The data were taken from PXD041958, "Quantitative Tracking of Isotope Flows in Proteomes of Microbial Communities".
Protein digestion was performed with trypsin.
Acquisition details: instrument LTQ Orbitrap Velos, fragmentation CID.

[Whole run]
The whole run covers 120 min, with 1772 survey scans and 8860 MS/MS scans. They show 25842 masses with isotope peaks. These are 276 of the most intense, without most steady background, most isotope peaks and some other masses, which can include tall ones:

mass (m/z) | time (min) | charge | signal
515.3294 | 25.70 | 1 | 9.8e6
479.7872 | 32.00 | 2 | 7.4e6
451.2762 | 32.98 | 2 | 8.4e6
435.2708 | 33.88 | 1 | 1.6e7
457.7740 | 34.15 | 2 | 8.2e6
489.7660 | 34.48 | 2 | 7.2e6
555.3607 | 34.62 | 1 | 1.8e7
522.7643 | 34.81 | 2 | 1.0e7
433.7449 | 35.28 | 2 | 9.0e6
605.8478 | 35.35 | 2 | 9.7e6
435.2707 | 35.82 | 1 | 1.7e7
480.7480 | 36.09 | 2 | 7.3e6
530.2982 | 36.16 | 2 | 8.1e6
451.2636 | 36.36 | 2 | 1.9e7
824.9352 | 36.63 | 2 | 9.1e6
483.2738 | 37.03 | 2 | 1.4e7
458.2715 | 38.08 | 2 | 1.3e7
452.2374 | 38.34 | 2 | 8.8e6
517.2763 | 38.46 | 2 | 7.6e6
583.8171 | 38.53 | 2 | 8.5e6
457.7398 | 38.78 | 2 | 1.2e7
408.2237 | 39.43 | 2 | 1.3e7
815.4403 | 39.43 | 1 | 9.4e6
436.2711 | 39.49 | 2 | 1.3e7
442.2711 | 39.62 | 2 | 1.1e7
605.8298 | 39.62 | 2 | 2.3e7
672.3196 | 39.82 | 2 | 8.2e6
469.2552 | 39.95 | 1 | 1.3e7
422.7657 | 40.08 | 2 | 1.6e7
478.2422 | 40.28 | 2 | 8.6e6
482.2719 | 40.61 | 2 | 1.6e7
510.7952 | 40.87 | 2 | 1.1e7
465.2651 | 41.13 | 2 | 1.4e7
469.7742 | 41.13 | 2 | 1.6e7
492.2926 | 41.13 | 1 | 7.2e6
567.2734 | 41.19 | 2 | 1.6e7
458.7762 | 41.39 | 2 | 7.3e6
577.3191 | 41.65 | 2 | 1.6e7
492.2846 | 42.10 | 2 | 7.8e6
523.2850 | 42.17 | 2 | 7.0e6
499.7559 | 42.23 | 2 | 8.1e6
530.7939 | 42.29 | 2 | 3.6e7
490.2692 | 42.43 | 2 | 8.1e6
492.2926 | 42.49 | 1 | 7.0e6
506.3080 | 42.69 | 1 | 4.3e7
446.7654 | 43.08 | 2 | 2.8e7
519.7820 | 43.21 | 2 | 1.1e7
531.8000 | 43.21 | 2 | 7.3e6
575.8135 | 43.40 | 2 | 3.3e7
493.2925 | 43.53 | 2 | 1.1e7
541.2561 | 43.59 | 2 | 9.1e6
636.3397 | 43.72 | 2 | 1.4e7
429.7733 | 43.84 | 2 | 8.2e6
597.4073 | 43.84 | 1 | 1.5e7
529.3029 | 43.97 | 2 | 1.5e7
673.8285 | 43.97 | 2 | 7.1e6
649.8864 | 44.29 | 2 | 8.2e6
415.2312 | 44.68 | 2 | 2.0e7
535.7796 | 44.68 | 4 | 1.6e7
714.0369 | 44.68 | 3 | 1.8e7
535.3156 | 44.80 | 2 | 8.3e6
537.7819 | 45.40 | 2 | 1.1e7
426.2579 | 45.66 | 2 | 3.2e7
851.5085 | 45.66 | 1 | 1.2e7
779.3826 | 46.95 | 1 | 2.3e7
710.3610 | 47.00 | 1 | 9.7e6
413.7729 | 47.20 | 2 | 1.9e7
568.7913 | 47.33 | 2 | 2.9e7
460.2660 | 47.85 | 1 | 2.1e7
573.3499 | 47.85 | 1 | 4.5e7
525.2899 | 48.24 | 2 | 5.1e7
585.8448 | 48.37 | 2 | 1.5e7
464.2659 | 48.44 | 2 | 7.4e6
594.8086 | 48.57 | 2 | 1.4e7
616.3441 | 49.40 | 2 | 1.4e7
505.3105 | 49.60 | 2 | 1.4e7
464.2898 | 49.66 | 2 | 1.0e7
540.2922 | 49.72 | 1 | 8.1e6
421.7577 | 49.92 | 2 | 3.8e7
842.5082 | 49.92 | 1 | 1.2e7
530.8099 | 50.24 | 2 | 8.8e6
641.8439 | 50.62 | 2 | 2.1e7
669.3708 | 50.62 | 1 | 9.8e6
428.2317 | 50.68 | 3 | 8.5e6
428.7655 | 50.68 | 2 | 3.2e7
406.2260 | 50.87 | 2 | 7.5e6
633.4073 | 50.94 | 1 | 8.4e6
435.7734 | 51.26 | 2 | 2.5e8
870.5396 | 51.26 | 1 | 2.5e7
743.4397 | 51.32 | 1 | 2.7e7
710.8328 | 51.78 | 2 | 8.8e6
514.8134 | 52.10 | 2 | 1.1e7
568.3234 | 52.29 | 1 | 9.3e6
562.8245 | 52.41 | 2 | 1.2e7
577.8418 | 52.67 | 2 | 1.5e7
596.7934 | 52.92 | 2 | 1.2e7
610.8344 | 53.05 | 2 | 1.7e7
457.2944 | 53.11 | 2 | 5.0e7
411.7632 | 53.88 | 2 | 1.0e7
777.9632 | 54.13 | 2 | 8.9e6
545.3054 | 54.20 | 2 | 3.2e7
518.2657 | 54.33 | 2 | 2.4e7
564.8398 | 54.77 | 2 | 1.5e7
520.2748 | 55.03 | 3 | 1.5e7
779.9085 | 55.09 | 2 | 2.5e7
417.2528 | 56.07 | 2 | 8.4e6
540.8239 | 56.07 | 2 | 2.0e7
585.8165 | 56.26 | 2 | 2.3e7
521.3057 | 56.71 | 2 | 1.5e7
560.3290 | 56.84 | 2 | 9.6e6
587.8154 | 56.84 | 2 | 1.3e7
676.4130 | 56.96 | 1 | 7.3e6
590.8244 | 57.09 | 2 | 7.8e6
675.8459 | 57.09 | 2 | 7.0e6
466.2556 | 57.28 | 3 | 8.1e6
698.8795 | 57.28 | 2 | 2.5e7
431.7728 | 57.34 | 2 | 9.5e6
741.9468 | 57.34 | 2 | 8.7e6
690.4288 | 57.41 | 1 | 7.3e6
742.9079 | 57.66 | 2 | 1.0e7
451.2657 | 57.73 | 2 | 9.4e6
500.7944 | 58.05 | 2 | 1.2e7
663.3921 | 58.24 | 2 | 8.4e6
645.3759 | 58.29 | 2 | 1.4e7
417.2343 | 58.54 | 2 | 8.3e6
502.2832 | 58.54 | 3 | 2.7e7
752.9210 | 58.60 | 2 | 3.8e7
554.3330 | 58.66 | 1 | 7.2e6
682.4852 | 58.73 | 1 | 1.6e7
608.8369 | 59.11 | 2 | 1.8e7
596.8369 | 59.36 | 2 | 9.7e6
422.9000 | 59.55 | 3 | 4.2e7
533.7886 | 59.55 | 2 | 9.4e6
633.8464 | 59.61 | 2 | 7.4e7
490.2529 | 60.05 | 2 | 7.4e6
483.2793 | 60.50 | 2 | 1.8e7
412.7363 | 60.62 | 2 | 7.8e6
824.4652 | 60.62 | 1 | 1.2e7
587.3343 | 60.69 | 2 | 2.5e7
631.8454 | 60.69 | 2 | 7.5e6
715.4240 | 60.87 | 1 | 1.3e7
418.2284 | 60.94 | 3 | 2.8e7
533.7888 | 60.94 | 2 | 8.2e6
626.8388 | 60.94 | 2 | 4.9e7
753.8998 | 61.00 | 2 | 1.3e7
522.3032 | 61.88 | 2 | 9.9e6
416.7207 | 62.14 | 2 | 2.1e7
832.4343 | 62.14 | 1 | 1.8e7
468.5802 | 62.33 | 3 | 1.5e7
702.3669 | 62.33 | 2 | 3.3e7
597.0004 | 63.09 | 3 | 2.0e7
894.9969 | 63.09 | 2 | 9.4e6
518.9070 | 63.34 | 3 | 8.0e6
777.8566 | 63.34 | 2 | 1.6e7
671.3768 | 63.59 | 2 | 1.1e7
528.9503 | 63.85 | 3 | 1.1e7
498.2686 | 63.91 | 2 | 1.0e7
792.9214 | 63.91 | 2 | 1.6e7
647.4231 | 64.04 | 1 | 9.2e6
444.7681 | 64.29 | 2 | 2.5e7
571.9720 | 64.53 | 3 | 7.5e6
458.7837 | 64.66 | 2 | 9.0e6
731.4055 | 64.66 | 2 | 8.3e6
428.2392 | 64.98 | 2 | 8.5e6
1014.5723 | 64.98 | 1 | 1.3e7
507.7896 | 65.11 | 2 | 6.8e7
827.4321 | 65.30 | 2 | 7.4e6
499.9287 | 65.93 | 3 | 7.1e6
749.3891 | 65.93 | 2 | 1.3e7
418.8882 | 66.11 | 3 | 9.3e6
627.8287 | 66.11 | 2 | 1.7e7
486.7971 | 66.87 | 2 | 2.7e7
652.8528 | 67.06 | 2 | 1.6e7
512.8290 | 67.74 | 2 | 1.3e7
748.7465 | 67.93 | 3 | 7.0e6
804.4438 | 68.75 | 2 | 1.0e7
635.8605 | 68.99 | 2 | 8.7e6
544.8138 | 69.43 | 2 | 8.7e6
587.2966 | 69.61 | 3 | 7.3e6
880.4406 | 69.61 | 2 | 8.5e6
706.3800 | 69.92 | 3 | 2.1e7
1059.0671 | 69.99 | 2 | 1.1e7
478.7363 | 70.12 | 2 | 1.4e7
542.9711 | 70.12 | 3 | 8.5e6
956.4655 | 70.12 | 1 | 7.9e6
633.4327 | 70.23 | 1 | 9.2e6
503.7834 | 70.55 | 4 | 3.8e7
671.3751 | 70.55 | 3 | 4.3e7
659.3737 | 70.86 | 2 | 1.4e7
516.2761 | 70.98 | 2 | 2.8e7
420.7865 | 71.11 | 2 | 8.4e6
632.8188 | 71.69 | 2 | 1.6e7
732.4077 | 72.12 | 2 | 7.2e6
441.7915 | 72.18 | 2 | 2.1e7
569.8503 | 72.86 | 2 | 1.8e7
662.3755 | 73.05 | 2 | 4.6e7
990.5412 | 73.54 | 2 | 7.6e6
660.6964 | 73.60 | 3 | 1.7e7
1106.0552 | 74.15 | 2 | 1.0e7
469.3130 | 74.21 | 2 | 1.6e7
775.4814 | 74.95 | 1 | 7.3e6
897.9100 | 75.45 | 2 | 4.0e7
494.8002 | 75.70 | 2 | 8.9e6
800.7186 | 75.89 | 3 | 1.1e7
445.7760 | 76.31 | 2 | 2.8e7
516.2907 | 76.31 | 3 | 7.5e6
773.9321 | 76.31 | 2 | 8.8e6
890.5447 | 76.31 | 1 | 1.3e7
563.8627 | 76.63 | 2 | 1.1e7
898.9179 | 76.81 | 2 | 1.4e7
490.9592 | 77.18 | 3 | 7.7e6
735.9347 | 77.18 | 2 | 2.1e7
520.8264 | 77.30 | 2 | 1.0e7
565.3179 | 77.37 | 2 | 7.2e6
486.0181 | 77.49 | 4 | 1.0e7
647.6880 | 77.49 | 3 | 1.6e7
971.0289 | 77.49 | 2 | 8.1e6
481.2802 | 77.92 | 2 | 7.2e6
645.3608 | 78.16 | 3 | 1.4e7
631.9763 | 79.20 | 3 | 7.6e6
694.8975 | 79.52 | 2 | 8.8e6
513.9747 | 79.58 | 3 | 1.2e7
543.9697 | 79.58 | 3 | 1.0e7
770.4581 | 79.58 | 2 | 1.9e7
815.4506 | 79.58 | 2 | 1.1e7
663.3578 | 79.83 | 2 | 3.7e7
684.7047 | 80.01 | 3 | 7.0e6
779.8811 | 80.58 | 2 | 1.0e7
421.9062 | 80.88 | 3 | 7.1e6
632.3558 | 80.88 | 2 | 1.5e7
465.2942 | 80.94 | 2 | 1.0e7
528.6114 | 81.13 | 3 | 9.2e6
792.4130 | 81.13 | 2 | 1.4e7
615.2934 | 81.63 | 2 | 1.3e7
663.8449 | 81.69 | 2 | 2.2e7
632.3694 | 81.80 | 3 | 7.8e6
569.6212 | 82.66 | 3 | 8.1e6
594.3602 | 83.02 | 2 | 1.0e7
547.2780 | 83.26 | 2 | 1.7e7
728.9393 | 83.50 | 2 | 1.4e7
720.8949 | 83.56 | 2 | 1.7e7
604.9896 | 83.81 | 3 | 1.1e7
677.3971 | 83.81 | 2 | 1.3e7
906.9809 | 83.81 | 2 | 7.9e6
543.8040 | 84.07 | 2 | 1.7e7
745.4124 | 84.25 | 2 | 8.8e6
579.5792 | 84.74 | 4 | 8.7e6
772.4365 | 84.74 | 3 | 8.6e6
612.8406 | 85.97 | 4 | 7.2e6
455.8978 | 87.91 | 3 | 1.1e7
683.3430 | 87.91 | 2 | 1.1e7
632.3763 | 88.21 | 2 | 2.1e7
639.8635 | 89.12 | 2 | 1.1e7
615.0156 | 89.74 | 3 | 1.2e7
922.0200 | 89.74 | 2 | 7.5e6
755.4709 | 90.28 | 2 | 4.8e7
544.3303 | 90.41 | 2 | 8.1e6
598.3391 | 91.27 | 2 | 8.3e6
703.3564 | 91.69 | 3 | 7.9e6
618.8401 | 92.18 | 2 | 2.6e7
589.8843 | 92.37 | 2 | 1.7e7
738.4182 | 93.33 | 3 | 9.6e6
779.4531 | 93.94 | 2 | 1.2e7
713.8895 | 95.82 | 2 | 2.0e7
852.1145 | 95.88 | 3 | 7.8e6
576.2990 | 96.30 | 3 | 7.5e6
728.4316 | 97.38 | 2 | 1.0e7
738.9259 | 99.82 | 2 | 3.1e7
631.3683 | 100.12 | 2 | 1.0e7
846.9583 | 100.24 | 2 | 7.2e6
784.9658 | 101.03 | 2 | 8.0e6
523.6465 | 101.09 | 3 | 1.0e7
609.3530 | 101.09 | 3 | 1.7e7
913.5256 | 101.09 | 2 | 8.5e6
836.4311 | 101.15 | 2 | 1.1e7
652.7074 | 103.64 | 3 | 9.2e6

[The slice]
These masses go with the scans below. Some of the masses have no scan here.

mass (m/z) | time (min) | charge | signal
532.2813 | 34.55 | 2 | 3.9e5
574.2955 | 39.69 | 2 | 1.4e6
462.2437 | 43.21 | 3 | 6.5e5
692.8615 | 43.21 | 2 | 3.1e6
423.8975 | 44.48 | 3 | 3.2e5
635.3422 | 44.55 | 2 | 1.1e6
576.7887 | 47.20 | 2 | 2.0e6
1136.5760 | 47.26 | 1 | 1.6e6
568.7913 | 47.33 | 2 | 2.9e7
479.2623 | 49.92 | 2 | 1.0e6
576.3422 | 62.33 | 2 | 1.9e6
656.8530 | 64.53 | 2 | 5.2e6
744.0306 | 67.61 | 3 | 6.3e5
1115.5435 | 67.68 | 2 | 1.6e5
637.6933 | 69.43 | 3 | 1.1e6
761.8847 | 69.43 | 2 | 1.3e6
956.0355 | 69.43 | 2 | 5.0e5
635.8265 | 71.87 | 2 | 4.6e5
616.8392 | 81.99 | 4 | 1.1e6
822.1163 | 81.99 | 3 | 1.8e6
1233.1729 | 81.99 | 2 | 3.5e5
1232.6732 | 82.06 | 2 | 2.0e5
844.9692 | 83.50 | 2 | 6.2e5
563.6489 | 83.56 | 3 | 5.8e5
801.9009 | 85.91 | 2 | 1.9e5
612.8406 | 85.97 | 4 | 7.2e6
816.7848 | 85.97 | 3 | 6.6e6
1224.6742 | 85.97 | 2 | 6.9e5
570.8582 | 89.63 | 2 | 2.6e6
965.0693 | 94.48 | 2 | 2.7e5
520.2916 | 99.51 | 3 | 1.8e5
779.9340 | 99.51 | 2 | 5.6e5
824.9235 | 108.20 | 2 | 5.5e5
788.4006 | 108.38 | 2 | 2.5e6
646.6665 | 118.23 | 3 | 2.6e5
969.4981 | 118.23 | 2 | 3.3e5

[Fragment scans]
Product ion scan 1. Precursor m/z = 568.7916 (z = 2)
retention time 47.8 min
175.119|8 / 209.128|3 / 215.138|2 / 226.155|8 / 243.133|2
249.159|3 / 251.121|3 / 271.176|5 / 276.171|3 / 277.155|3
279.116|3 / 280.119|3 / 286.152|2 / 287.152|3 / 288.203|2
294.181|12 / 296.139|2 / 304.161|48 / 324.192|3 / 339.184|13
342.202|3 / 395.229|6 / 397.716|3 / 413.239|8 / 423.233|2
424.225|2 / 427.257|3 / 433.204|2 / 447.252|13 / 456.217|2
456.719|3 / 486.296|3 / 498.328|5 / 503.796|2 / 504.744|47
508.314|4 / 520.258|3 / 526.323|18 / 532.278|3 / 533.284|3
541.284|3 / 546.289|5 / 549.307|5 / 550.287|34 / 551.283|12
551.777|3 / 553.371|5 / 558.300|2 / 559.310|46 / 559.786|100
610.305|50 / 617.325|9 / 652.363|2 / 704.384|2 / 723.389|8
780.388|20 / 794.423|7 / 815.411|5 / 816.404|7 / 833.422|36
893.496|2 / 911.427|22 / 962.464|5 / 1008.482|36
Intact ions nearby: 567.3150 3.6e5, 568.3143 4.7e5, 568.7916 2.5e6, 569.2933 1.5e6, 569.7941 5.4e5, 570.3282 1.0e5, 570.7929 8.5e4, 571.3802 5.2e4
Call: KPMYALEER
Confidence: 0.99
Ion assignments: 175.119 = y1, 209.128 = b2-NH3, 215.138 = LE-CO internal, 226.155 = b2, 243.133 = LE internal, 286.152 = y2-H2O, 304.161 = y2, 339.184 = b3-H2O, 433.204 = y3, 456.217 = y7²⁺, 504.744 = y8²⁺, 520.258 = b4, 546.289 = y4, 559.786 = precursor-H2O²⁺, 617.325 = y5, 704.384 = b6, 780.388 = y6, 815.411 = b7-H2O, 833.422 = b7, 911.427 = y7, 962.464 = b8, 1008.482 = y8

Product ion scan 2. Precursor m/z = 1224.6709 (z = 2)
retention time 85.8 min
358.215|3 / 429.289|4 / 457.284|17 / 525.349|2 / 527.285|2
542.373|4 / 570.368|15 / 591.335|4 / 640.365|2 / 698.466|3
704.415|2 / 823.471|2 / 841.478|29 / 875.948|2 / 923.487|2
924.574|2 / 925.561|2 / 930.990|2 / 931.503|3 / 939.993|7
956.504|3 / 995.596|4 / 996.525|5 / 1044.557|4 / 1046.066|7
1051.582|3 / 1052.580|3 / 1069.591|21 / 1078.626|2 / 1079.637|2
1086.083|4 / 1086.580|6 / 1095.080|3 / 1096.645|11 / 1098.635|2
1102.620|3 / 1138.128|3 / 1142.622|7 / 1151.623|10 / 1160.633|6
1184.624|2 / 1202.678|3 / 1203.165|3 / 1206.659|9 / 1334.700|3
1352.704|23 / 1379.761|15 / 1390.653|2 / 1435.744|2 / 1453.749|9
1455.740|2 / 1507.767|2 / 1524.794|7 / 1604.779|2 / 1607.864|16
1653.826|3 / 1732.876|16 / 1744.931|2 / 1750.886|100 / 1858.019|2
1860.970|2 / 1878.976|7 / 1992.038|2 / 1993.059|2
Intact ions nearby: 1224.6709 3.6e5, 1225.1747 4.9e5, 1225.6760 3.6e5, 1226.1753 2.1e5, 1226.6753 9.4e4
Call: MIIVLKPEATPADLDHLTETLK
Confidence: 0.99
Ion assignments: 358.215 = b3, 429.289 = a4, 457.284 = b4, 542.373 = a5, 570.368 = b5, 591.335 = y5, 698.466 = b6, 704.415 = y6, 823.471 = y7-H2O, 841.478 = y7, 875.948 = y16²⁺, 930.990 = y17-H2O²⁺, 939.993 = y17²⁺, 956.504 = y8, 995.596 = b9, 1044.557 = b19²⁺, 1046.066 = y19²⁺, 1051.582 = y9-H2O, 1052.580 = y9-H2O 13C, 1069.591 = y9, 1078.626 = b10-H2O, 1079.637 = b10-H2O 13C, 1086.083 = b20-H2O²⁺, 1086.580 = b20-H2O²⁺ 13C, 1095.080 = b20²⁺, 1096.645 = b10, 1102.620 = y20²⁺, 1142.622 = b21-H2O²⁺, 1151.623 = b21²⁺, 1184.624 = y10, 1334.700 = y12-H2O, 1352.704 = y12, 1379.761 = b13, 1435.744 = y13-H2O, 1453.749 = y13, 1507.767 = y14-NH3, 1524.794 = y14, 1607.864 = b15, 1653.826 = y15, 1732.876 = y16-H2O, 1744.931 = b16, 1750.886 = y16, 1858.019 = b17, 1860.970 = y17-H2O, 1878.976 = y17

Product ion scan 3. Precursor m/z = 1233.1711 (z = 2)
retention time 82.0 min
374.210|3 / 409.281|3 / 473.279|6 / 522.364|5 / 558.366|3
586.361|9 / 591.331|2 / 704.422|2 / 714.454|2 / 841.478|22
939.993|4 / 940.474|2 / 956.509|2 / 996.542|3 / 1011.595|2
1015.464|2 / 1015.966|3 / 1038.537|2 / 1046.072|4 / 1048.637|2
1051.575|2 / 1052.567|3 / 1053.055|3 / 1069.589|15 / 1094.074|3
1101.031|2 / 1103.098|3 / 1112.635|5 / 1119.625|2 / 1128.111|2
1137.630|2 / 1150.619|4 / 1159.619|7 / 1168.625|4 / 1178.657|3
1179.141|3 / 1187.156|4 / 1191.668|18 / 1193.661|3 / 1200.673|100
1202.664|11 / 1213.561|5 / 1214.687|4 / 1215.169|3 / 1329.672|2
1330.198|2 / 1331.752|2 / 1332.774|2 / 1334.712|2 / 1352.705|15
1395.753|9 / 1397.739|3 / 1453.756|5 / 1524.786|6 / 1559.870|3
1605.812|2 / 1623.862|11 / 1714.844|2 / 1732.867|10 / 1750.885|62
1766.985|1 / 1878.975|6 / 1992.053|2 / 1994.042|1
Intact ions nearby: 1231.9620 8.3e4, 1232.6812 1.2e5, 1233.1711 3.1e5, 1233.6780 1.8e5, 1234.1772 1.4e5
Call: M[Oxidation]IIVLKPEATPADLDHLTETLK selected as M+1
Confidence: 0.99
Ion assignments: 374.210 = b3, 409.281 = b4-CH4SO, 473.279 = b4, 522.364 = b5-CH4SO, 558.366 = a5, 586.361 = b5, 591.331 = y5, 704.422 = y6, 714.454 = b6, 841.478 = y7, 939.993 = y17²⁺, 956.509 = y8, 996.542 = y18²⁺, 1011.595 = b9, 1046.072 = y19²⁺, 1048.637 = b10-CH4SO, 1051.575 = y9-H2O, 1052.567 = b19²⁺, 1069.589 = y9, 1094.074 = b20-H2O²⁺, 1112.635 = b10, 1150.619 = b21-H2O²⁺, 1159.619 = b21²⁺, 1191.668 = b11-H2O, 1200.673 = precursor-CH4SO²⁺, 1331.752 = b13-CH4SO, 1334.712 = y12-H2O, 1352.705 = y12, 1395.753 = b13, 1453.756 = y13, 1524.786 = y14, 1559.870 = b15-CH4SO, 1623.862 = b15, 1732.867 = y16-H2O, 1750.885 = y16, 1878.975 = y17, 1992.053 = y18

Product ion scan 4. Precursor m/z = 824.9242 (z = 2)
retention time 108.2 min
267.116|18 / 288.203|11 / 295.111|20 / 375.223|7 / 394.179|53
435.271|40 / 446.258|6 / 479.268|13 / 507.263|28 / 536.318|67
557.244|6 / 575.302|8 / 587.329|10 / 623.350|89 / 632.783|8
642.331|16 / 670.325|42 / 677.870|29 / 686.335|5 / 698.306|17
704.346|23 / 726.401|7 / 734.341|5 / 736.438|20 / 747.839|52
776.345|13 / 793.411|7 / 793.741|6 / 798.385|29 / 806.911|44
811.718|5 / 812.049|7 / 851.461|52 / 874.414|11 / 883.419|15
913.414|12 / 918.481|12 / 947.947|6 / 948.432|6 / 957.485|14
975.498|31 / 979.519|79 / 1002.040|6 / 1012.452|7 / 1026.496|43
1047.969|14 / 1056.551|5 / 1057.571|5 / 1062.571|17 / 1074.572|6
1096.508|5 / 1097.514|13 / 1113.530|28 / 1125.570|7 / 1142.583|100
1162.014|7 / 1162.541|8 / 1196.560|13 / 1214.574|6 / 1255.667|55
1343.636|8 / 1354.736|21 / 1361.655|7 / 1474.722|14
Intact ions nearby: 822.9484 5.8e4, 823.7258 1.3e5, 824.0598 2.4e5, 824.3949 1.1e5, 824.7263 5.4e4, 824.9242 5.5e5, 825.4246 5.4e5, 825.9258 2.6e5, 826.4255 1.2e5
Call: MYVLYQDLSTFLR
Confidence: 0.99
Ion assignments: 267.116 = a2, 288.203 = y2, 295.111 = b2, 394.179 = b3, 435.271 = y3, 479.268 = a4, 507.263 = b4, 536.318 = y4, 623.350 = y5, 642.331 = a5, 670.325 = b5, 677.870 = y11²⁺, 736.438 = y6, 798.385 = b6, 851.461 = y7, 913.414 = b7, 979.519 = y8, 1026.496 = b8, 1096.508 = b9-NH3, 1113.530 = b9, 1142.583 = y9, 1196.560 = b10-H2O, 1214.574 = b10, 1255.667 = y10, 1343.636 = b11-H2O, 1354.736 = y11, 1361.655 = b11, 1474.722 = b12

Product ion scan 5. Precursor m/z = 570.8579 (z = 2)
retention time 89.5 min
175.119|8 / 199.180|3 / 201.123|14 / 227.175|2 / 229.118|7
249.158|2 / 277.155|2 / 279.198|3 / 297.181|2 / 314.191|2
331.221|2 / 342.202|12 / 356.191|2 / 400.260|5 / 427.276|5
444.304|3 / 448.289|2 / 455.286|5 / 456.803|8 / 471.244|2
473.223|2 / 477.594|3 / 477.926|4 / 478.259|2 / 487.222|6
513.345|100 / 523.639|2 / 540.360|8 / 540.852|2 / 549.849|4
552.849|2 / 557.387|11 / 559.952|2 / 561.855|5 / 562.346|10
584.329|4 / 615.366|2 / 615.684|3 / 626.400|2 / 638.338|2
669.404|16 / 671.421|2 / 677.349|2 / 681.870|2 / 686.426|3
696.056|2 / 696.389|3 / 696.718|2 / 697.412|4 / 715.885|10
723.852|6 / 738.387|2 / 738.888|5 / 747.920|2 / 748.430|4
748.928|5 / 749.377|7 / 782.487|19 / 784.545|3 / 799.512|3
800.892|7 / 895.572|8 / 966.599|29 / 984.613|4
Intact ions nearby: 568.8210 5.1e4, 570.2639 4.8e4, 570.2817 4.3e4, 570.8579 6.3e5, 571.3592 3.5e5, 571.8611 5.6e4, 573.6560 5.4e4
Call: DIILELLRR
Confidence: 0.99
Ion assignments: 175.119 = y1, 199.180 = II-CO internal, 201.123 = a2, 227.175 = II internal, 229.118 = b2, 279.198 = y4²⁺, 314.191 = y2-NH3, 331.221 = y2, 342.202 = b3, 400.260 = y6²⁺, 427.276 = y3-NH3, 444.304 = y3, 448.289 = y7-NH3²⁺, 455.286 = b4, 456.803 = y7²⁺, 513.345 = y8²⁺, 540.360 = y4-NH3, 557.387 = y4, 561.855 = precursor-H2O²⁺, 562.346 = precursor-NH3²⁺, 584.329 = b5, 669.404 = y5-NH3, 686.426 = y5, 697.412 = b6, 782.487 = y6-NH3, 799.512 = y6, 895.572 = y7-NH3, 966.599 = b8

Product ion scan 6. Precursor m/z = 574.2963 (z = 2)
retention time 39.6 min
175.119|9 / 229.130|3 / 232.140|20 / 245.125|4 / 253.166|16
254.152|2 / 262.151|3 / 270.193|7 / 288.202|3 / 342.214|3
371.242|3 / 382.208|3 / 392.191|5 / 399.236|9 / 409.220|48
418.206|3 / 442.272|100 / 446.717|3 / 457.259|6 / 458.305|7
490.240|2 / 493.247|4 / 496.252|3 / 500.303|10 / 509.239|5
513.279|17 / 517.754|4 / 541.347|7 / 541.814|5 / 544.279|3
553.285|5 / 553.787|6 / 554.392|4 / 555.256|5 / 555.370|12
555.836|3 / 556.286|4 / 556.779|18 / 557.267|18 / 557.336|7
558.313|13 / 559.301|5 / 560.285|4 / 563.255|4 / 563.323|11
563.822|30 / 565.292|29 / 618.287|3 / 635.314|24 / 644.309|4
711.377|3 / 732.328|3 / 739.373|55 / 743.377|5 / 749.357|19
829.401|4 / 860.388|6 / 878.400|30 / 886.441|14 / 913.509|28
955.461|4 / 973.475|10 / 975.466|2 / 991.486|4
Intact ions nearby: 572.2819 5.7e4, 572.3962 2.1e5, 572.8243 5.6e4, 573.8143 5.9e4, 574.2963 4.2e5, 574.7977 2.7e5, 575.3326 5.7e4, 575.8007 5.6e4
Call: LRENPEFSR
Confidence: 0.99
Ion assignments: 175.119 = y1, 245.125 = y2-NH3, 253.166 = b2-NH3, 262.151 = y2, 270.193 = b2, 371.242 = a3, 382.208 = b3-NH3, 392.191 = y3-NH3, 399.236 = b3, 409.220 = y3, 496.252 = b4-NH3, 509.239 = y8-NH3²⁺, 513.279 = b4, 517.754 = y8²⁺, 565.292 = precursor-H2O²⁺, 618.287 = y5-NH3, 635.314 = y5, 711.377 = a6, 732.328 = y6-NH3, 739.373 = b6, 749.357 = y6, 860.388 = y7-H2O, 878.400 = y7, 886.441 = b7, 955.461 = b8-H2O, 973.475 = b8

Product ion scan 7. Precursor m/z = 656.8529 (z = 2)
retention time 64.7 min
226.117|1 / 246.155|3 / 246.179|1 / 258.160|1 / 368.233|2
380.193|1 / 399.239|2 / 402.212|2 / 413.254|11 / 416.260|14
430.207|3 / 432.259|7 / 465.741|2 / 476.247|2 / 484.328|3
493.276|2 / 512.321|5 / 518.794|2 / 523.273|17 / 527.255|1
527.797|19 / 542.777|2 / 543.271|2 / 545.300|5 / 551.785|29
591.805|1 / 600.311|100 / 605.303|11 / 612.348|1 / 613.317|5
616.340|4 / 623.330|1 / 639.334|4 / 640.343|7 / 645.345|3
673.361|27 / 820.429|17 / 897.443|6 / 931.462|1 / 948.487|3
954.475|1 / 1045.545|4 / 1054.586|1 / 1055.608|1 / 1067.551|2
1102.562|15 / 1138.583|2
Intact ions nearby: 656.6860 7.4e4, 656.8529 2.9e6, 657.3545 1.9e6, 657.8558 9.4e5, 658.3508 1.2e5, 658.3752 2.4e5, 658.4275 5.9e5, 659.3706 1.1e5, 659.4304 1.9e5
Call: LPGPQFGAEGIAR
Confidence: 0.99
Ion assignments: 226.117 = PQ internal, 246.155 = y2, 380.193 = PGPQ internal, 416.260 = y4, 430.207 = GPQF internal, 465.741 = y9-H2O²⁺, 476.247 = b5-NH3, 493.276 = b5, 523.273 = y10²⁺, 542.777 = y11-H2O²⁺, 543.271 = y11-NH3²⁺, 545.300 = y5, 551.785 = y11²⁺, 600.311 = y12²⁺, 612.348 = a6, 616.340 = y6, 640.343 = b6, 673.361 = y7, 820.429 = y8, 897.443 = b9, 931.462 = y9-NH3, 948.487 = y9, 1045.545 = y10, 1067.551 = b11, 1102.562 = y11, 1138.583 = b12

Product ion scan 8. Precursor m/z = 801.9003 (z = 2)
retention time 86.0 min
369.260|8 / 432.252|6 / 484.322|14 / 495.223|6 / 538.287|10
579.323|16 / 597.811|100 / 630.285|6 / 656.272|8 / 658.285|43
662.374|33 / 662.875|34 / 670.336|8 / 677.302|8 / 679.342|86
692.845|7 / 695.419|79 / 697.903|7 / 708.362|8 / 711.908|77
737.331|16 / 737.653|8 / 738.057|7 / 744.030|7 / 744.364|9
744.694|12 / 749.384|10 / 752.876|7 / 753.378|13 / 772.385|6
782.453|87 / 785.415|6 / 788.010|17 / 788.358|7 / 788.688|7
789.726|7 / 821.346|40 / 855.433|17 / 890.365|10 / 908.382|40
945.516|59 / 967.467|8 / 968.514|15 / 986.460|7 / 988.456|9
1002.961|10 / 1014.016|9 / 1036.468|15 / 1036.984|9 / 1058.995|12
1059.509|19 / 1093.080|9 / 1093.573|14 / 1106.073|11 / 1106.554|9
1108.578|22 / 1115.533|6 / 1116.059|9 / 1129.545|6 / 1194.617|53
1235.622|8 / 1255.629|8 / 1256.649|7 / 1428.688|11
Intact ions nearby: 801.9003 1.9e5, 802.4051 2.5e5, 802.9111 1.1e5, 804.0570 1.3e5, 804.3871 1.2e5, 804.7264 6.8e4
Call: AFEFYYSPNPLVR
Confidence: 0.99
Ion assignments: 369.260 = y3-H2O, 484.322 = y4, 495.223 = b4, 658.285 = b5, 692.845 = y11²⁺, 695.419 = y6, 782.453 = y7, 821.346 = b6, 890.365 = b7-H2O, 908.382 = b7, 945.516 = y8, 1108.578 = y9, 1255.629 = y10, 1428.688 = b12

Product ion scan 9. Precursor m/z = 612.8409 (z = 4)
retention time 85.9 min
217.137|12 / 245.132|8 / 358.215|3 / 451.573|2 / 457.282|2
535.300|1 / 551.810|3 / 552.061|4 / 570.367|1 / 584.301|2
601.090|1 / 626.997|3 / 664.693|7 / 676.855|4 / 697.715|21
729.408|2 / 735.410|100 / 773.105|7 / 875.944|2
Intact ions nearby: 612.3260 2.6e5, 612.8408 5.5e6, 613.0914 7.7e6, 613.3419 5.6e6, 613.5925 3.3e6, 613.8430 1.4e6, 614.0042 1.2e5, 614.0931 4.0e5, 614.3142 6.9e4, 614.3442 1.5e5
Same neutral mass as scan 2, in a different charge state and at about the same time. Recurring here: scan 2's b3, b4, b5 and y16²⁺.
Call: MIIVLKPEATPADLDHLTETLK
Confidence: 0.90
Ion assignments: 217.137 = a2, 245.132 = b2, 358.215 = b3, 451.573 = y12³⁺, 457.282 = b4, 535.300 = y9²⁺, 551.810 = y20⁴⁺, 552.061 = y20⁴⁺ 13C, 570.367 = b5, 584.301 = y16³⁺, 626.997 = y17³⁺, 664.693 = y18³⁺, 676.855 = y12²⁺, 697.715 = y19³⁺, 735.410 = y20³⁺, 773.105 = y21³⁺, 875.944 = y16²⁺

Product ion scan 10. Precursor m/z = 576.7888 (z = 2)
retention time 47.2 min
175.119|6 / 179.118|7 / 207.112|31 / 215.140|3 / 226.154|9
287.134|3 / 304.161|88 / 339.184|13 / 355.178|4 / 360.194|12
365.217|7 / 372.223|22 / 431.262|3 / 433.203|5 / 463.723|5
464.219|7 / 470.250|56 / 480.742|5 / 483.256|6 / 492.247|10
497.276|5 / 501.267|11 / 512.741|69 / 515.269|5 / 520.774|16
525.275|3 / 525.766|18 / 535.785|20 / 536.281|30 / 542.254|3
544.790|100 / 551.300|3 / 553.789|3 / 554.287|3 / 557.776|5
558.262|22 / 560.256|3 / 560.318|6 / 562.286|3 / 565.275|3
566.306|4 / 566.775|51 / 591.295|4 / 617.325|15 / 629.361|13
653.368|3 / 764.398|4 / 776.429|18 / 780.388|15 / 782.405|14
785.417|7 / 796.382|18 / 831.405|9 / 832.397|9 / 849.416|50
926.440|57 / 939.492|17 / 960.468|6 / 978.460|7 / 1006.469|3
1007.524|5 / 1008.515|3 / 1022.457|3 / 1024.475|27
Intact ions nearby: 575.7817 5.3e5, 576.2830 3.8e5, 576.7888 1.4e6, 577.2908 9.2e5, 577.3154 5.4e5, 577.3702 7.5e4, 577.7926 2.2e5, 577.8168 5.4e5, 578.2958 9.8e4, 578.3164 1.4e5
Relative to scan 1, the neutral mass is about 15.99 Da heavier. Shared peaks include that scan's b2, y1, y2, y3, y5 and y6. Shifted by that mass, divided by the ion's charge: scan 1's b7 to 849.416, b8 to 978.460, y7²⁺ to 464.219, y8 to 1024.475, y8²⁺ to 512.741.
Call: KPM[Oxidation]YALEER
Confidence: 0.99
Ion assignments: 175.119 = y1, 226.154 = b2, 287.134 = y2-NH3, 304.161 = y2, 355.178 = b3-H2O, 433.203 = y3, 464.219 = y7²⁺, 480.742 = y8-CH4SO²⁺, 512.741 = y8²⁺, 544.790 = precursor-CH4SO²⁺, 617.325 = y5, 780.388 = y6, 785.417 = b7-CH4SO, 831.405 = b7-H2O, 832.397 = b7-NH3, 849.416 = b7, 978.460 = b8, 1006.469 = y8-H2O, 1024.475 = y8

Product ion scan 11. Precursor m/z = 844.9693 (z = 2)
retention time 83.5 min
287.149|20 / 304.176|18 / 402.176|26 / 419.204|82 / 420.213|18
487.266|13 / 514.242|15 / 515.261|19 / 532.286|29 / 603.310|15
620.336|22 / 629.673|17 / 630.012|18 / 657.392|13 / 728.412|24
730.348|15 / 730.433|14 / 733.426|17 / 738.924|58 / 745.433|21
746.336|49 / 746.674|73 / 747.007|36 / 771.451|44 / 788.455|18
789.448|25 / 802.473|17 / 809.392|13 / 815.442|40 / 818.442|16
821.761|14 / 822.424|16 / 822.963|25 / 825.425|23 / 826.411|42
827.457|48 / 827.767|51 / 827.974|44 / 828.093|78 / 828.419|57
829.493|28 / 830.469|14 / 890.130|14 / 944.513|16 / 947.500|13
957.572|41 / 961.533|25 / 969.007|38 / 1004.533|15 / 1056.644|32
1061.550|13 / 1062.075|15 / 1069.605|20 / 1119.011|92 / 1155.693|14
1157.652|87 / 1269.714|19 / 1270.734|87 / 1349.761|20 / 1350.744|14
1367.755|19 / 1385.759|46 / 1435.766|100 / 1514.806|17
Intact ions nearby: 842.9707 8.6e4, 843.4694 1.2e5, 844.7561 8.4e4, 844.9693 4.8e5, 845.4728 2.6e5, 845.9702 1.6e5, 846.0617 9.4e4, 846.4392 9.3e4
Call: FRDLPVDLLTVSSAR
Confidence: 0.99
Ion assignments: 287.149 = b2-NH3, 304.176 = b2, 402.176 = b3-NH3, 419.204 = b3, 420.213 = y4, 515.261 = b4-NH3, 532.286 = b4, 603.310 = y6-NH3, 620.336 = y6, 728.412 = b6, 733.426 = y7, 825.425 = b7-H2O, 826.411 = b7-NH3, 944.513 = y9-NH3, 961.533 = y9, 1069.605 = b9, 1157.652 = y11, 1269.714 = b11, 1270.734 = y12, 1367.755 = y13-H2O, 1385.759 = y13, 1514.806 = b14

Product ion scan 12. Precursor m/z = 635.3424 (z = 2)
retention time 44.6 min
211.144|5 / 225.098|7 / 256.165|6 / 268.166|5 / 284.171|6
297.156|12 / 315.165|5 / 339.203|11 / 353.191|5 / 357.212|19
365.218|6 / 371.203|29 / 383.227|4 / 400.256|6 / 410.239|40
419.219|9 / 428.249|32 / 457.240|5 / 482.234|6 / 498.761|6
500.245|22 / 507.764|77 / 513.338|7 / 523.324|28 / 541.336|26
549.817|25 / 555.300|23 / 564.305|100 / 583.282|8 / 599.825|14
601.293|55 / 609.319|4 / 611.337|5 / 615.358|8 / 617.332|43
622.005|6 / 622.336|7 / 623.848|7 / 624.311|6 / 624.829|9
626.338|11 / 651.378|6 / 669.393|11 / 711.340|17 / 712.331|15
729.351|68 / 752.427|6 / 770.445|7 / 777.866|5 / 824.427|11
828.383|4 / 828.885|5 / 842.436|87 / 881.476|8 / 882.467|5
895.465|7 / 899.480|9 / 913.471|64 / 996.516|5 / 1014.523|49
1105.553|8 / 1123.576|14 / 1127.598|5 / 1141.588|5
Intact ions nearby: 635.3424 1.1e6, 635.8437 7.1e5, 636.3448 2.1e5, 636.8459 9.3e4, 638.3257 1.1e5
Call: AALTALQTESHK
Confidence: 0.99
Ion assignments: 225.098 = SH internal, 256.165 = b3, 284.171 = y2, 339.203 = b4-H2O, 353.191 = y3-H2O, 357.212 = b4, 371.203 = y3, 400.256 = a5, 410.239 = b5-H2O, 428.249 = b5, 457.240 = y8²⁺, 482.234 = y4-H2O, 498.761 = y9-H2O²⁺, 500.245 = y4, 507.764 = y9²⁺, 513.338 = a6, 523.324 = b6-H2O, 541.336 = b6, 555.300 = y10-H2O²⁺, 564.305 = y10²⁺, 583.282 = y5-H2O, 599.825 = y11²⁺, 601.293 = y5, 626.338 = precursor-H2O²⁺, 651.378 = b7-H2O, 669.393 = b7, 711.340 = y6-H2O, 712.331 = y6-NH3, 729.351 = y6, 752.427 = b8-H2O, 770.445 = b8, 824.427 = y7-H2O, 842.436 = y7, 881.476 = b9-H2O, 895.465 = y8-H2O, 899.480 = b9, 913.471 = y8, 996.516 = y9-H2O, 1014.523 = y9, 1105.553 = b11-H2O, 1123.576 = b11, 1127.598 = y10

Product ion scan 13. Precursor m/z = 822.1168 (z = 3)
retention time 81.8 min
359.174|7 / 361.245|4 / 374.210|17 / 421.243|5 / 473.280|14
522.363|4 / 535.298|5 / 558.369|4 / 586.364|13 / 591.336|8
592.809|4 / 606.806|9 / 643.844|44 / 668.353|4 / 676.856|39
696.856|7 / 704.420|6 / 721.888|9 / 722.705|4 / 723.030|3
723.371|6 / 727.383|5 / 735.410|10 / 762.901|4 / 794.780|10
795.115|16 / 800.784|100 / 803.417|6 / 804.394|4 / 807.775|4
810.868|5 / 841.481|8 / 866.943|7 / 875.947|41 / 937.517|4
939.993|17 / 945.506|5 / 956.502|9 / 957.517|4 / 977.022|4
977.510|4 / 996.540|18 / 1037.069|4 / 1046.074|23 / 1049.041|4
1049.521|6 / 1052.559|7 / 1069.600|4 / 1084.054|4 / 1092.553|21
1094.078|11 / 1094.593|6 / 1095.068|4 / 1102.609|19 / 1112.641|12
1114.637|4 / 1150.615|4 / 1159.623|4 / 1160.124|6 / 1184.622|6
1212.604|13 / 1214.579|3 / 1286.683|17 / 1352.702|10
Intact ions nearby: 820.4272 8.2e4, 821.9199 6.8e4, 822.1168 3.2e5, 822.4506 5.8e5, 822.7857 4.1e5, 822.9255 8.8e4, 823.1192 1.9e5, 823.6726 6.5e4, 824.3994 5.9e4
Against scan 9, the neutral mass is about 15.99 Da heavier. Recurring here: scan 9's y9²⁺, y12²⁺, y16²⁺ and y20³⁺. Shifted by that mass: that scan's b3 to 374.210, b4 to 473.280, b5 to 586.364.
Call: M[Oxidation]IIVLKPEATPADLDHLTETLK
Confidence: 0.99
Ion assignments: 361.245 = y3, 374.210 = b3, 421.243 = y7²⁺, 473.280 = b4, 522.363 = b5-CH4SO, 535.298 = y9²⁺, 558.369 = a5, 586.364 = b5, 591.336 = y5, 592.809 = y10²⁺, 668.353 = y12-NH3²⁺, 676.856 = y12²⁺, 704.420 = y6, 727.383 = y13²⁺, 735.410 = y20³⁺, 762.901 = y14²⁺, 800.784 = precursor-CH4SO³⁺, 841.481 = y7, 866.943 = y16-H2O²⁺, 875.947 = y16²⁺, 937.517 = b17²⁺, 939.993 = y17²⁺, 956.502 = y8, 996.540 = y18²⁺, 1037.069 = y19-H2O²⁺, 1046.074 = y19²⁺, 1052.559 = b19²⁺, 1069.600 = y9, 1094.078 = b20-H2O²⁺, 1102.609 = y20²⁺, 1112.641 = b10, 1150.615 = b21-H2O²⁺, 1159.623 = b21²⁺, 1160.124 = b21²⁺ 13C, 1184.622 = y10, 1352.702 = y12

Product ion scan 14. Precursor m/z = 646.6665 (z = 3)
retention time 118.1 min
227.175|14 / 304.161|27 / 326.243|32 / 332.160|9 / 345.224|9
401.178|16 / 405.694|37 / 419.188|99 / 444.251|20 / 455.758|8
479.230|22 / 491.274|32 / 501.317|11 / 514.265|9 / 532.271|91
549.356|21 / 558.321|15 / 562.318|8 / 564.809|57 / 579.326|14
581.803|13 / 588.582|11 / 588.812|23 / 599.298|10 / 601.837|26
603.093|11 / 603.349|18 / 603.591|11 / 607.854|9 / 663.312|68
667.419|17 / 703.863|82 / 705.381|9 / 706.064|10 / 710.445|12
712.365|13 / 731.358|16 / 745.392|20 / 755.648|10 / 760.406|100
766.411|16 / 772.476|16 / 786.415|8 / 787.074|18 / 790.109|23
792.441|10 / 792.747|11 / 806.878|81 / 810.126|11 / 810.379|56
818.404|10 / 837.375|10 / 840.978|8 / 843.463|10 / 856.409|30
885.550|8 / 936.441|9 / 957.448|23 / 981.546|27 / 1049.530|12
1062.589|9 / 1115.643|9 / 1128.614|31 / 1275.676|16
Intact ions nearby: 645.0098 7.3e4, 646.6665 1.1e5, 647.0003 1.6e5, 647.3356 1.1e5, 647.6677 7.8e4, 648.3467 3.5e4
Call: ILVPMINEAFFMLDER
Confidence: 0.99
Ion assignments: 227.175 = b2, 304.161 = y2, 326.243 = b3, 332.160 = y5²⁺, 401.178 = y3-H2O, 405.694 = y6²⁺, 419.188 = y3, 479.230 = y7²⁺, 514.265 = y4-H2O, 532.271 = y4, 663.312 = y5, 667.419 = b6, 806.878 = y13²⁺, 810.379 = y6, 856.409 = y14²⁺, 957.448 = y7, 981.546 = b9, 1128.614 = b10, 1275.676 = b11

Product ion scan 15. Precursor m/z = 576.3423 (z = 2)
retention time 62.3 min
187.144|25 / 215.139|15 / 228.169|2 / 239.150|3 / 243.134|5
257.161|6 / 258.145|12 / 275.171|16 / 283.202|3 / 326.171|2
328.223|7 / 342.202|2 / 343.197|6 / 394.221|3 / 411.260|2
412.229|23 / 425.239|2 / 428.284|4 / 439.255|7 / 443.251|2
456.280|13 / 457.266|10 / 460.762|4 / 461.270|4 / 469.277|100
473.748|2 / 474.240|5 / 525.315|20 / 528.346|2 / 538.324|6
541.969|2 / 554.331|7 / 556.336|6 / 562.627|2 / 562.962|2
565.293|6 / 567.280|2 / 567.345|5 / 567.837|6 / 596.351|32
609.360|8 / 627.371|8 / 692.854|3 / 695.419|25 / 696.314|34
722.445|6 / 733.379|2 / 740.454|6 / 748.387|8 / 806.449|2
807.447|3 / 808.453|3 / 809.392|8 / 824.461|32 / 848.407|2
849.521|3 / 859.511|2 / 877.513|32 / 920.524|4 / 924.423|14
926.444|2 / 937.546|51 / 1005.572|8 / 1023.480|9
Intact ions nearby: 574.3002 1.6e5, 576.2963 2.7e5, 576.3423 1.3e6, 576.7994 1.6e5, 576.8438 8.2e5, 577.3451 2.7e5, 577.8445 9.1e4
Call: TIIEVALHQK
Confidence: 0.99
Ion assignments: 187.144 = a2, 215.139 = b2, 243.134 = IE internal, 257.161 = y2-H2O, 258.145 = y2-NH3, 275.171 = y2, 328.223 = b3, 342.202 = IEV internal, 394.221 = y3-H2O, 412.229 = y3, 457.266 = b4, 460.762 = y8-NH3²⁺, 469.277 = y8²⁺, 525.315 = y4, 538.324 = b5-H2O, 556.336 = b5, 596.351 = y5, 609.360 = b6-H2O, 627.371 = b6, 695.419 = y6, 722.445 = b7-H2O, 740.454 = b7, 806.449 = y7-H2O, 824.461 = y7, 849.521 = a8, 859.511 = b8-H2O, 877.513 = b8, 920.524 = y8-NH3, 937.546 = y8, 1005.572 = b9

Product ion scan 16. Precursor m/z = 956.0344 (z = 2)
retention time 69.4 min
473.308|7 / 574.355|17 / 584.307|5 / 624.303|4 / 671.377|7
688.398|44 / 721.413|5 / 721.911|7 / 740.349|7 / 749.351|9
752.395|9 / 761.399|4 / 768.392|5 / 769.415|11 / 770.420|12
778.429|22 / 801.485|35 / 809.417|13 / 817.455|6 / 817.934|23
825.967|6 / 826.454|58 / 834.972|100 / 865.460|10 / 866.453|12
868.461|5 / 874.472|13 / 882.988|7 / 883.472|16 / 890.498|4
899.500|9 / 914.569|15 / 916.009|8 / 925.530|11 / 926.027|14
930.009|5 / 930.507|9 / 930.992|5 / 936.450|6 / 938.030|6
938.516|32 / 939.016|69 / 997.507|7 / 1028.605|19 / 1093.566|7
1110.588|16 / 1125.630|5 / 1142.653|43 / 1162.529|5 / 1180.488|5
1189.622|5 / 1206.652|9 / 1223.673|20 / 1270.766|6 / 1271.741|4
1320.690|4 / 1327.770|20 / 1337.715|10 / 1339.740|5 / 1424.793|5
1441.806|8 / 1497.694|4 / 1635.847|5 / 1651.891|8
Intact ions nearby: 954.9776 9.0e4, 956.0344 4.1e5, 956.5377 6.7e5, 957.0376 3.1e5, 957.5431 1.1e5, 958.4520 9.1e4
Call: IELNNGKNNLLNTNVLK
Confidence: 0.99
Ion assignments: 473.308 = y4, 574.355 = y5, 584.307 = b5, 624.303 = b6-NH3, 671.377 = y6-NH3, 688.398 = y6, 721.413 = y13²⁺, 721.911 = y13²⁺ 13C, 752.395 = b7-NH3, 768.392 = b14-NH3²⁺, 769.415 = b7, 778.429 = y14²⁺, 801.485 = y7, 817.934 = b15-NH3²⁺, 825.967 = y15-H2O²⁺, 826.454 = b15²⁺, 834.972 = y15²⁺, 865.460 = b8-H2O, 874.472 = b16-NH3²⁺, 882.988 = b16²⁺, 883.472 = b8, 890.498 = y16-H2O²⁺, 899.500 = y16²⁺, 914.569 = y8, 997.507 = b9, 1028.605 = y9, 1093.566 = b10-NH3, 1110.588 = b10, 1125.630 = y10-NH3, 1142.653 = y10, 1206.652 = b11-NH3, 1223.673 = b11, 1270.766 = y11, 1320.690 = b12-NH3, 1327.770 = y12, 1337.715 = b12, 1424.793 = y13-NH3, 1441.806 = y13, 1651.891 = b15

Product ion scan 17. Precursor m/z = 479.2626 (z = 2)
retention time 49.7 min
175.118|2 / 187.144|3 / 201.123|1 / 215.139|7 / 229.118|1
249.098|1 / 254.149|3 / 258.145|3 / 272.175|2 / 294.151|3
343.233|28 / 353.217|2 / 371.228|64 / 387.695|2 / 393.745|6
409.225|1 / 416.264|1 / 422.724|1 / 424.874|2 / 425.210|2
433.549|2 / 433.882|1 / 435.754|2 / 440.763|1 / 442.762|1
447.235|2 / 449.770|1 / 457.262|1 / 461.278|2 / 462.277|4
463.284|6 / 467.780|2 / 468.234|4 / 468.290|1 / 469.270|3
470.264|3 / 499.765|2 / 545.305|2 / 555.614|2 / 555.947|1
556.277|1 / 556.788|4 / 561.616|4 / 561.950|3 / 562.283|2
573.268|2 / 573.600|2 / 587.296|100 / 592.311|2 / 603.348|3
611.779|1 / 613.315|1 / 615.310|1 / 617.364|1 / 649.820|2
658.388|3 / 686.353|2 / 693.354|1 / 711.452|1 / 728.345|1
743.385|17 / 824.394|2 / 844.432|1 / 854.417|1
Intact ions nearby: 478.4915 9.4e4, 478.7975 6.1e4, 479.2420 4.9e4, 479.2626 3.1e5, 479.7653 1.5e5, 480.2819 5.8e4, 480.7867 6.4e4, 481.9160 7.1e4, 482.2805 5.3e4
Call: ITGVPMSPR
Confidence: 0.99
Ion assignments: 175.118 = y1, 187.144 = a2, 215.139 = b2, 254.149 = b3-H2O, 258.145 = TGV internal, 294.151 = y5²⁺, 343.233 = a4, 353.217 = b4-H2O, 371.228 = b4, 422.724 = y8²⁺, 587.296 = y5, 686.353 = b7, 743.385 = y7, 844.432 = y8

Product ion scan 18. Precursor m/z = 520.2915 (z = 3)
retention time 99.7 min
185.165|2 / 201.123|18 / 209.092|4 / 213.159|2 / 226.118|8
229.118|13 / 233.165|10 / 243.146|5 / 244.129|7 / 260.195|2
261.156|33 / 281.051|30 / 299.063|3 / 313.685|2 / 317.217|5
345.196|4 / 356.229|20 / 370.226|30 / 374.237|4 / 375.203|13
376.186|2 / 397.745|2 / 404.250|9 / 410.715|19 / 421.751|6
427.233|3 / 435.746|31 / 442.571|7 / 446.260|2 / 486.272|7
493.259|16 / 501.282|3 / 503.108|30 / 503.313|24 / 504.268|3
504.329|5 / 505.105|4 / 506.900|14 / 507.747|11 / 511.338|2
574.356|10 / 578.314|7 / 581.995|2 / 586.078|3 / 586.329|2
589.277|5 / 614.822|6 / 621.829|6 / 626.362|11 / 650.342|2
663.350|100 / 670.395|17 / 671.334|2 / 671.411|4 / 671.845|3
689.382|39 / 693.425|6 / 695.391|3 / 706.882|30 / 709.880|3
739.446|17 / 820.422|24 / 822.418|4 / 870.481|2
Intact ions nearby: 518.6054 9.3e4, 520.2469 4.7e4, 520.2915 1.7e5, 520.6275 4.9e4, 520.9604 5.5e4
Call: IRLQDIMDAVSGIK
Confidence: 0.99
Ion assignments: 201.123 = DI-CO internal, 226.118 = VSG-H2O internal, 229.118 = DI internal, 244.129 = VSG internal, 260.195 = y2, 313.685 = b5²⁺, 317.217 = y3, 345.196 = y7²⁺, 370.226 = b6²⁺, 404.250 = y4, 410.715 = y8²⁺, 427.233 = b7-NH3²⁺, 435.746 = b7²⁺, 493.259 = b8²⁺, 503.313 = y5, 511.338 = b4, 574.356 = y6, 578.314 = b10²⁺, 621.829 = b11²⁺, 626.362 = b5, 650.342 = b12²⁺, 689.382 = y7, 706.882 = b13²⁺, 739.446 = b6, 820.422 = y8, 870.481 = b7

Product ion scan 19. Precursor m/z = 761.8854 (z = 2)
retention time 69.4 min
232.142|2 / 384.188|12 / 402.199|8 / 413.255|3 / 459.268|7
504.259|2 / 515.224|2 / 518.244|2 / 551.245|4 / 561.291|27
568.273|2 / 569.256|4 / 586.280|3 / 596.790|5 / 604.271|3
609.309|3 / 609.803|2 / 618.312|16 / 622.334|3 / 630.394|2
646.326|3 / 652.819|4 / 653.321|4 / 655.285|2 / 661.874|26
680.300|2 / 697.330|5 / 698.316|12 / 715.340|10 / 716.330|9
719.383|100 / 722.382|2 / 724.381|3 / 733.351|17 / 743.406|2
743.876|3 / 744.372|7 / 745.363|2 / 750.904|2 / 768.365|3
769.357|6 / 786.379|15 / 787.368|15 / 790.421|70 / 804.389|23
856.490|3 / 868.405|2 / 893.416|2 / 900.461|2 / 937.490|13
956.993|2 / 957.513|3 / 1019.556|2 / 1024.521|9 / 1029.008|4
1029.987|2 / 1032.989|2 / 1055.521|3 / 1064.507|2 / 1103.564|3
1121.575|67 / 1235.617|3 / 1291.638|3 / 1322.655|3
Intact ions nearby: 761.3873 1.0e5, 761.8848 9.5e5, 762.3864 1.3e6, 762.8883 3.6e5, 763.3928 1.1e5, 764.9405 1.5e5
Call: SLSNPSFAPYGGLGR
Confidence: 0.99
Ion assignments: 232.142 = y2, 384.188 = b4-H2O, 402.199 = b4, 459.268 = y5, 561.291 = y11²⁺, 568.273 = b6-H2O, 569.256 = b6-NH3, 586.280 = b6, 609.309 = y12-H2O²⁺, 609.803 = y12-NH3²⁺, 618.312 = y12²⁺, 622.334 = y6, 652.819 = y13-H2O²⁺, 653.321 = y13-NH3²⁺, 715.340 = b7-H2O, 716.330 = b7-NH3, 719.383 = y7, 733.351 = b7, 786.379 = b8-H2O, 787.368 = b8-NH3, 790.421 = y8, 804.389 = b8, 937.490 = y9, 1024.521 = y10, 1064.507 = b10, 1103.564 = y11-H2O, 1121.575 = y11, 1235.617 = y12, 1291.638 = b13, 1322.655 = y13

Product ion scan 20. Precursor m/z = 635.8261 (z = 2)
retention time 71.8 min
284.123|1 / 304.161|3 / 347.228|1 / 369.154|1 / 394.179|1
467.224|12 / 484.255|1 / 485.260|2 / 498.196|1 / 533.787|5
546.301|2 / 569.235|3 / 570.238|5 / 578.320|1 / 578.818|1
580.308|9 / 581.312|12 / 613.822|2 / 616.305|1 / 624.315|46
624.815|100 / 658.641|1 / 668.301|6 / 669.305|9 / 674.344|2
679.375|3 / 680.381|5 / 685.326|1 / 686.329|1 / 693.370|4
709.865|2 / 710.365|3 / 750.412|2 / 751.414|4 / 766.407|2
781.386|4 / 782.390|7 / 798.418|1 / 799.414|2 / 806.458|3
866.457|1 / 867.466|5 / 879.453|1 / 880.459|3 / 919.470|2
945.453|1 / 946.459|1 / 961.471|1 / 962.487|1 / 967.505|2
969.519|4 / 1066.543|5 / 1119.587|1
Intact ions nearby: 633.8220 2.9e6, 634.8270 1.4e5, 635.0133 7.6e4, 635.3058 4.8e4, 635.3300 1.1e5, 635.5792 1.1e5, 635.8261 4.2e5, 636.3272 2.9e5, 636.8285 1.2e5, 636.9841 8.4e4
Call: N[Deamidated]SVYLFHVYK
Confidence: 0.85
Ion assignments: 284.123 = b3-H2O, 485.260 = y7²⁺, 546.301 = y4, 578.320 = y9²⁺, 578.818 = y9²⁺ 13C, 693.370 = y5, 806.458 = y6, 961.471 = b8, 969.519 = y7

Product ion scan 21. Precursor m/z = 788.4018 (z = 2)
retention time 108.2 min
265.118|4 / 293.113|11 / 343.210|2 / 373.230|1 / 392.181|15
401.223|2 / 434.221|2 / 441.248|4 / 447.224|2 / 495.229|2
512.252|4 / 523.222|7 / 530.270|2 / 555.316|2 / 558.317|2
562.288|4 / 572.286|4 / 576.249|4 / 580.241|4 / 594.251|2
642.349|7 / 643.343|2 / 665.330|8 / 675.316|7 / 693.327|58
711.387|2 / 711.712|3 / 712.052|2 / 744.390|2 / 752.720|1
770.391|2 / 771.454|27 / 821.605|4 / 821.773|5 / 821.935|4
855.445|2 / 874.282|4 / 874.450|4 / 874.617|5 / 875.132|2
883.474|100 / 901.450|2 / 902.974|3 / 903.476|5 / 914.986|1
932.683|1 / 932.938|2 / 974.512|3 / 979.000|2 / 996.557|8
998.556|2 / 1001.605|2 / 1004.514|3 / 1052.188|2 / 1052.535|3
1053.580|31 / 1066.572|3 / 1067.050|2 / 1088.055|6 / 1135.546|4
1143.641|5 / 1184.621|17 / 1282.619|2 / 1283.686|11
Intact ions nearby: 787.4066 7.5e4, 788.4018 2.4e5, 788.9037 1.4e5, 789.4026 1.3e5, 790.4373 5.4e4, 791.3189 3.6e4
Call: YQ[Deamidated]VMGIPTLMFFK
Confidence: 0.98
Ion assignments: 265.118 = a2, 293.113 = b2, 392.181 = b3, 401.223 = VMGI internal, 441.248 = y3, 495.229 = a4, 523.222 = b4, 572.286 = y4, 580.241 = b5, 642.349 = y11²⁺, 665.330 = a6, 675.316 = b6-H2O, 693.327 = b6, 883.474 = y7, 996.557 = y8, 1004.514 = b9, 1053.580 = y9, 1135.546 = b10, 1184.621 = y10, 1282.619 = b11, 1283.686 = y11

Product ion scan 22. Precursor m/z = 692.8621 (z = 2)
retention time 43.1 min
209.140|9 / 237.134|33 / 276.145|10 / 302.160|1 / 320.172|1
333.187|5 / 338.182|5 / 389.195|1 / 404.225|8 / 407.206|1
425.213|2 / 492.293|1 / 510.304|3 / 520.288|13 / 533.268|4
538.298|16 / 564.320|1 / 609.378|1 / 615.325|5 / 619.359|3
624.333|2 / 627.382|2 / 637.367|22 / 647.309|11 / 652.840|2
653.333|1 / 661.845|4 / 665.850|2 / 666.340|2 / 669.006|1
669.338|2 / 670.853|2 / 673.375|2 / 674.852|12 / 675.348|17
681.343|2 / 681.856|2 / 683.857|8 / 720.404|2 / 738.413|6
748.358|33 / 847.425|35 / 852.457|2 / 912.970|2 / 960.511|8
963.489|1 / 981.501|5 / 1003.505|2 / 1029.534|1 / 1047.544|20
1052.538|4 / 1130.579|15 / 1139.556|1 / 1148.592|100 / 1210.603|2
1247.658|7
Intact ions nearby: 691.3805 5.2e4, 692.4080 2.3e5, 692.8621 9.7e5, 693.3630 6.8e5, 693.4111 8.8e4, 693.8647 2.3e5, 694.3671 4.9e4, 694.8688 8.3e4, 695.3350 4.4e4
Call: HVTSLVTNEASAR
Confidence: 0.99
Ion assignments: 209.140 = a2, 237.134 = b2, 320.172 = b3-H2O, 333.187 = y3, 338.182 = b3, 404.225 = y4, 407.206 = b4-H2O, 425.213 = b4, 510.304 = a5, 520.288 = b5-H2O, 533.268 = y5, 538.298 = b5, 615.325 = y12-H2O²⁺, 619.359 = b6-H2O, 624.333 = y12²⁺, 637.367 = b6, 647.309 = y6, 683.857 = precursor-H2O²⁺, 720.404 = b7-H2O, 738.413 = b7, 748.358 = y7, 847.425 = y8, 852.457 = b8, 960.511 = y9, 963.489 = b9-H2O, 981.501 = b9, 1029.534 = y10-H2O, 1047.544 = y10, 1052.538 = b10, 1130.579 = y11-H2O, 1148.592 = y11, 1210.603 = b12, 1247.658 = y12

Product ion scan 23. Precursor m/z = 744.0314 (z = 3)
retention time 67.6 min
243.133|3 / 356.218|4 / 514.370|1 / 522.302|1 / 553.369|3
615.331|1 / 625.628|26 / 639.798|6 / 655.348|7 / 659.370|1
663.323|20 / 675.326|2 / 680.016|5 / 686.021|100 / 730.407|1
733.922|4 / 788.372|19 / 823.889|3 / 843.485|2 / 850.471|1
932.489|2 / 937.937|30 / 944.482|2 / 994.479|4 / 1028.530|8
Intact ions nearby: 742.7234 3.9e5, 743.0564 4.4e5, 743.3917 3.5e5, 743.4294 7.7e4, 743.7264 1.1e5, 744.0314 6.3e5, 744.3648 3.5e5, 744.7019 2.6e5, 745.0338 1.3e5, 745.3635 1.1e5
Call: LELPMAPEPETPESNRYTR
Confidence: 0.90
Ion assignments: 243.133 = b2, 356.218 = b3, 625.628 = y16³⁺, 655.348 = b6, 663.323 = y17³⁺, 675.326 = y11²⁺, 788.372 = y13²⁺, 823.889 = y14²⁺, 937.937 = y16²⁺, 994.479 = y17²⁺

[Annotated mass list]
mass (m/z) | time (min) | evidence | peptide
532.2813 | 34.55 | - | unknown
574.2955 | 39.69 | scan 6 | LRENPEFSR
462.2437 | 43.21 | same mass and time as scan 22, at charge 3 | HVTSLVTNEASAR
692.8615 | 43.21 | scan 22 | HVTSLVTNEASAR
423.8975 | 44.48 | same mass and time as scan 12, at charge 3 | AALTALQTESHK
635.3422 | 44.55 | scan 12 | AALTALQTESHK
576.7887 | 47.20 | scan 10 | KPM[Oxidation]YALEER
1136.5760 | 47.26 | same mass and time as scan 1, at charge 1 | KPMYALEER
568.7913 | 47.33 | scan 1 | KPMYALEER
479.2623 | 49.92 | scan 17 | ITGVPMSPR
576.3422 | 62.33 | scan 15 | TIIEVALHQK
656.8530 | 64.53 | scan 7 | LPGPQFGAEGIAR
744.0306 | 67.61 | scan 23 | LELPMAPEPETPESNRYTR
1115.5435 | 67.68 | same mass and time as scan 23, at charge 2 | LELPMAPEPETPESNRYTR
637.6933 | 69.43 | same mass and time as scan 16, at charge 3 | IELNNGKNNLLNTNVLK
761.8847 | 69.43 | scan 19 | SLSNPSFAPYGGLGR
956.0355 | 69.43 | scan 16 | IELNNGKNNLLNTNVLK
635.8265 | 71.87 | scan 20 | N[Deamidated]SVYLFHVYK
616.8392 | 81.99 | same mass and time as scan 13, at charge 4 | M[Oxidation]IIVLKPEATPADLDHLTETLK
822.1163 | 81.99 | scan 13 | M[Oxidation]IIVLKPEATPADLDHLTETLK
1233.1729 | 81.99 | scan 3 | M[Oxidation]IIVLKPEATPADLDHLTETLK selected as M+1
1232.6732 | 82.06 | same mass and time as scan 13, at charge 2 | M[Oxidation]IIVLKPEATPADLDHLTETLK
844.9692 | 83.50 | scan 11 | FRDLPVDLLTVSSAR
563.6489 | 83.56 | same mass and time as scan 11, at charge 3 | FRDLPVDLLTVSSAR
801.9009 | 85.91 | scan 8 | AFEFYYSPNPLVR
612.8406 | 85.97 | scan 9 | MIIVLKPEATPADLDHLTETLK
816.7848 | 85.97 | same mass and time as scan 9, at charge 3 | MIIVLKPEATPADLDHLTETLK
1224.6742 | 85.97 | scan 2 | MIIVLKPEATPADLDHLTETLK
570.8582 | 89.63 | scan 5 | DIILELLRR
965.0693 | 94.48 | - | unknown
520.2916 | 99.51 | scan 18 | IRLQDIMDAVSGIK
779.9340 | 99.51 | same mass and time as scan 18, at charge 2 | IRLQDIMDAVSGIK
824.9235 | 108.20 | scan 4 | MYVLYQDLSTFLR
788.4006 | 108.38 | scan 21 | YQ[Deamidated]VMGIPTLMFFK
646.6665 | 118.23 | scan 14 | ILVPMINEAFFMLDER
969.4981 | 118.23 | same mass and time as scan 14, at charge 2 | ILVPMINEAFFMLDER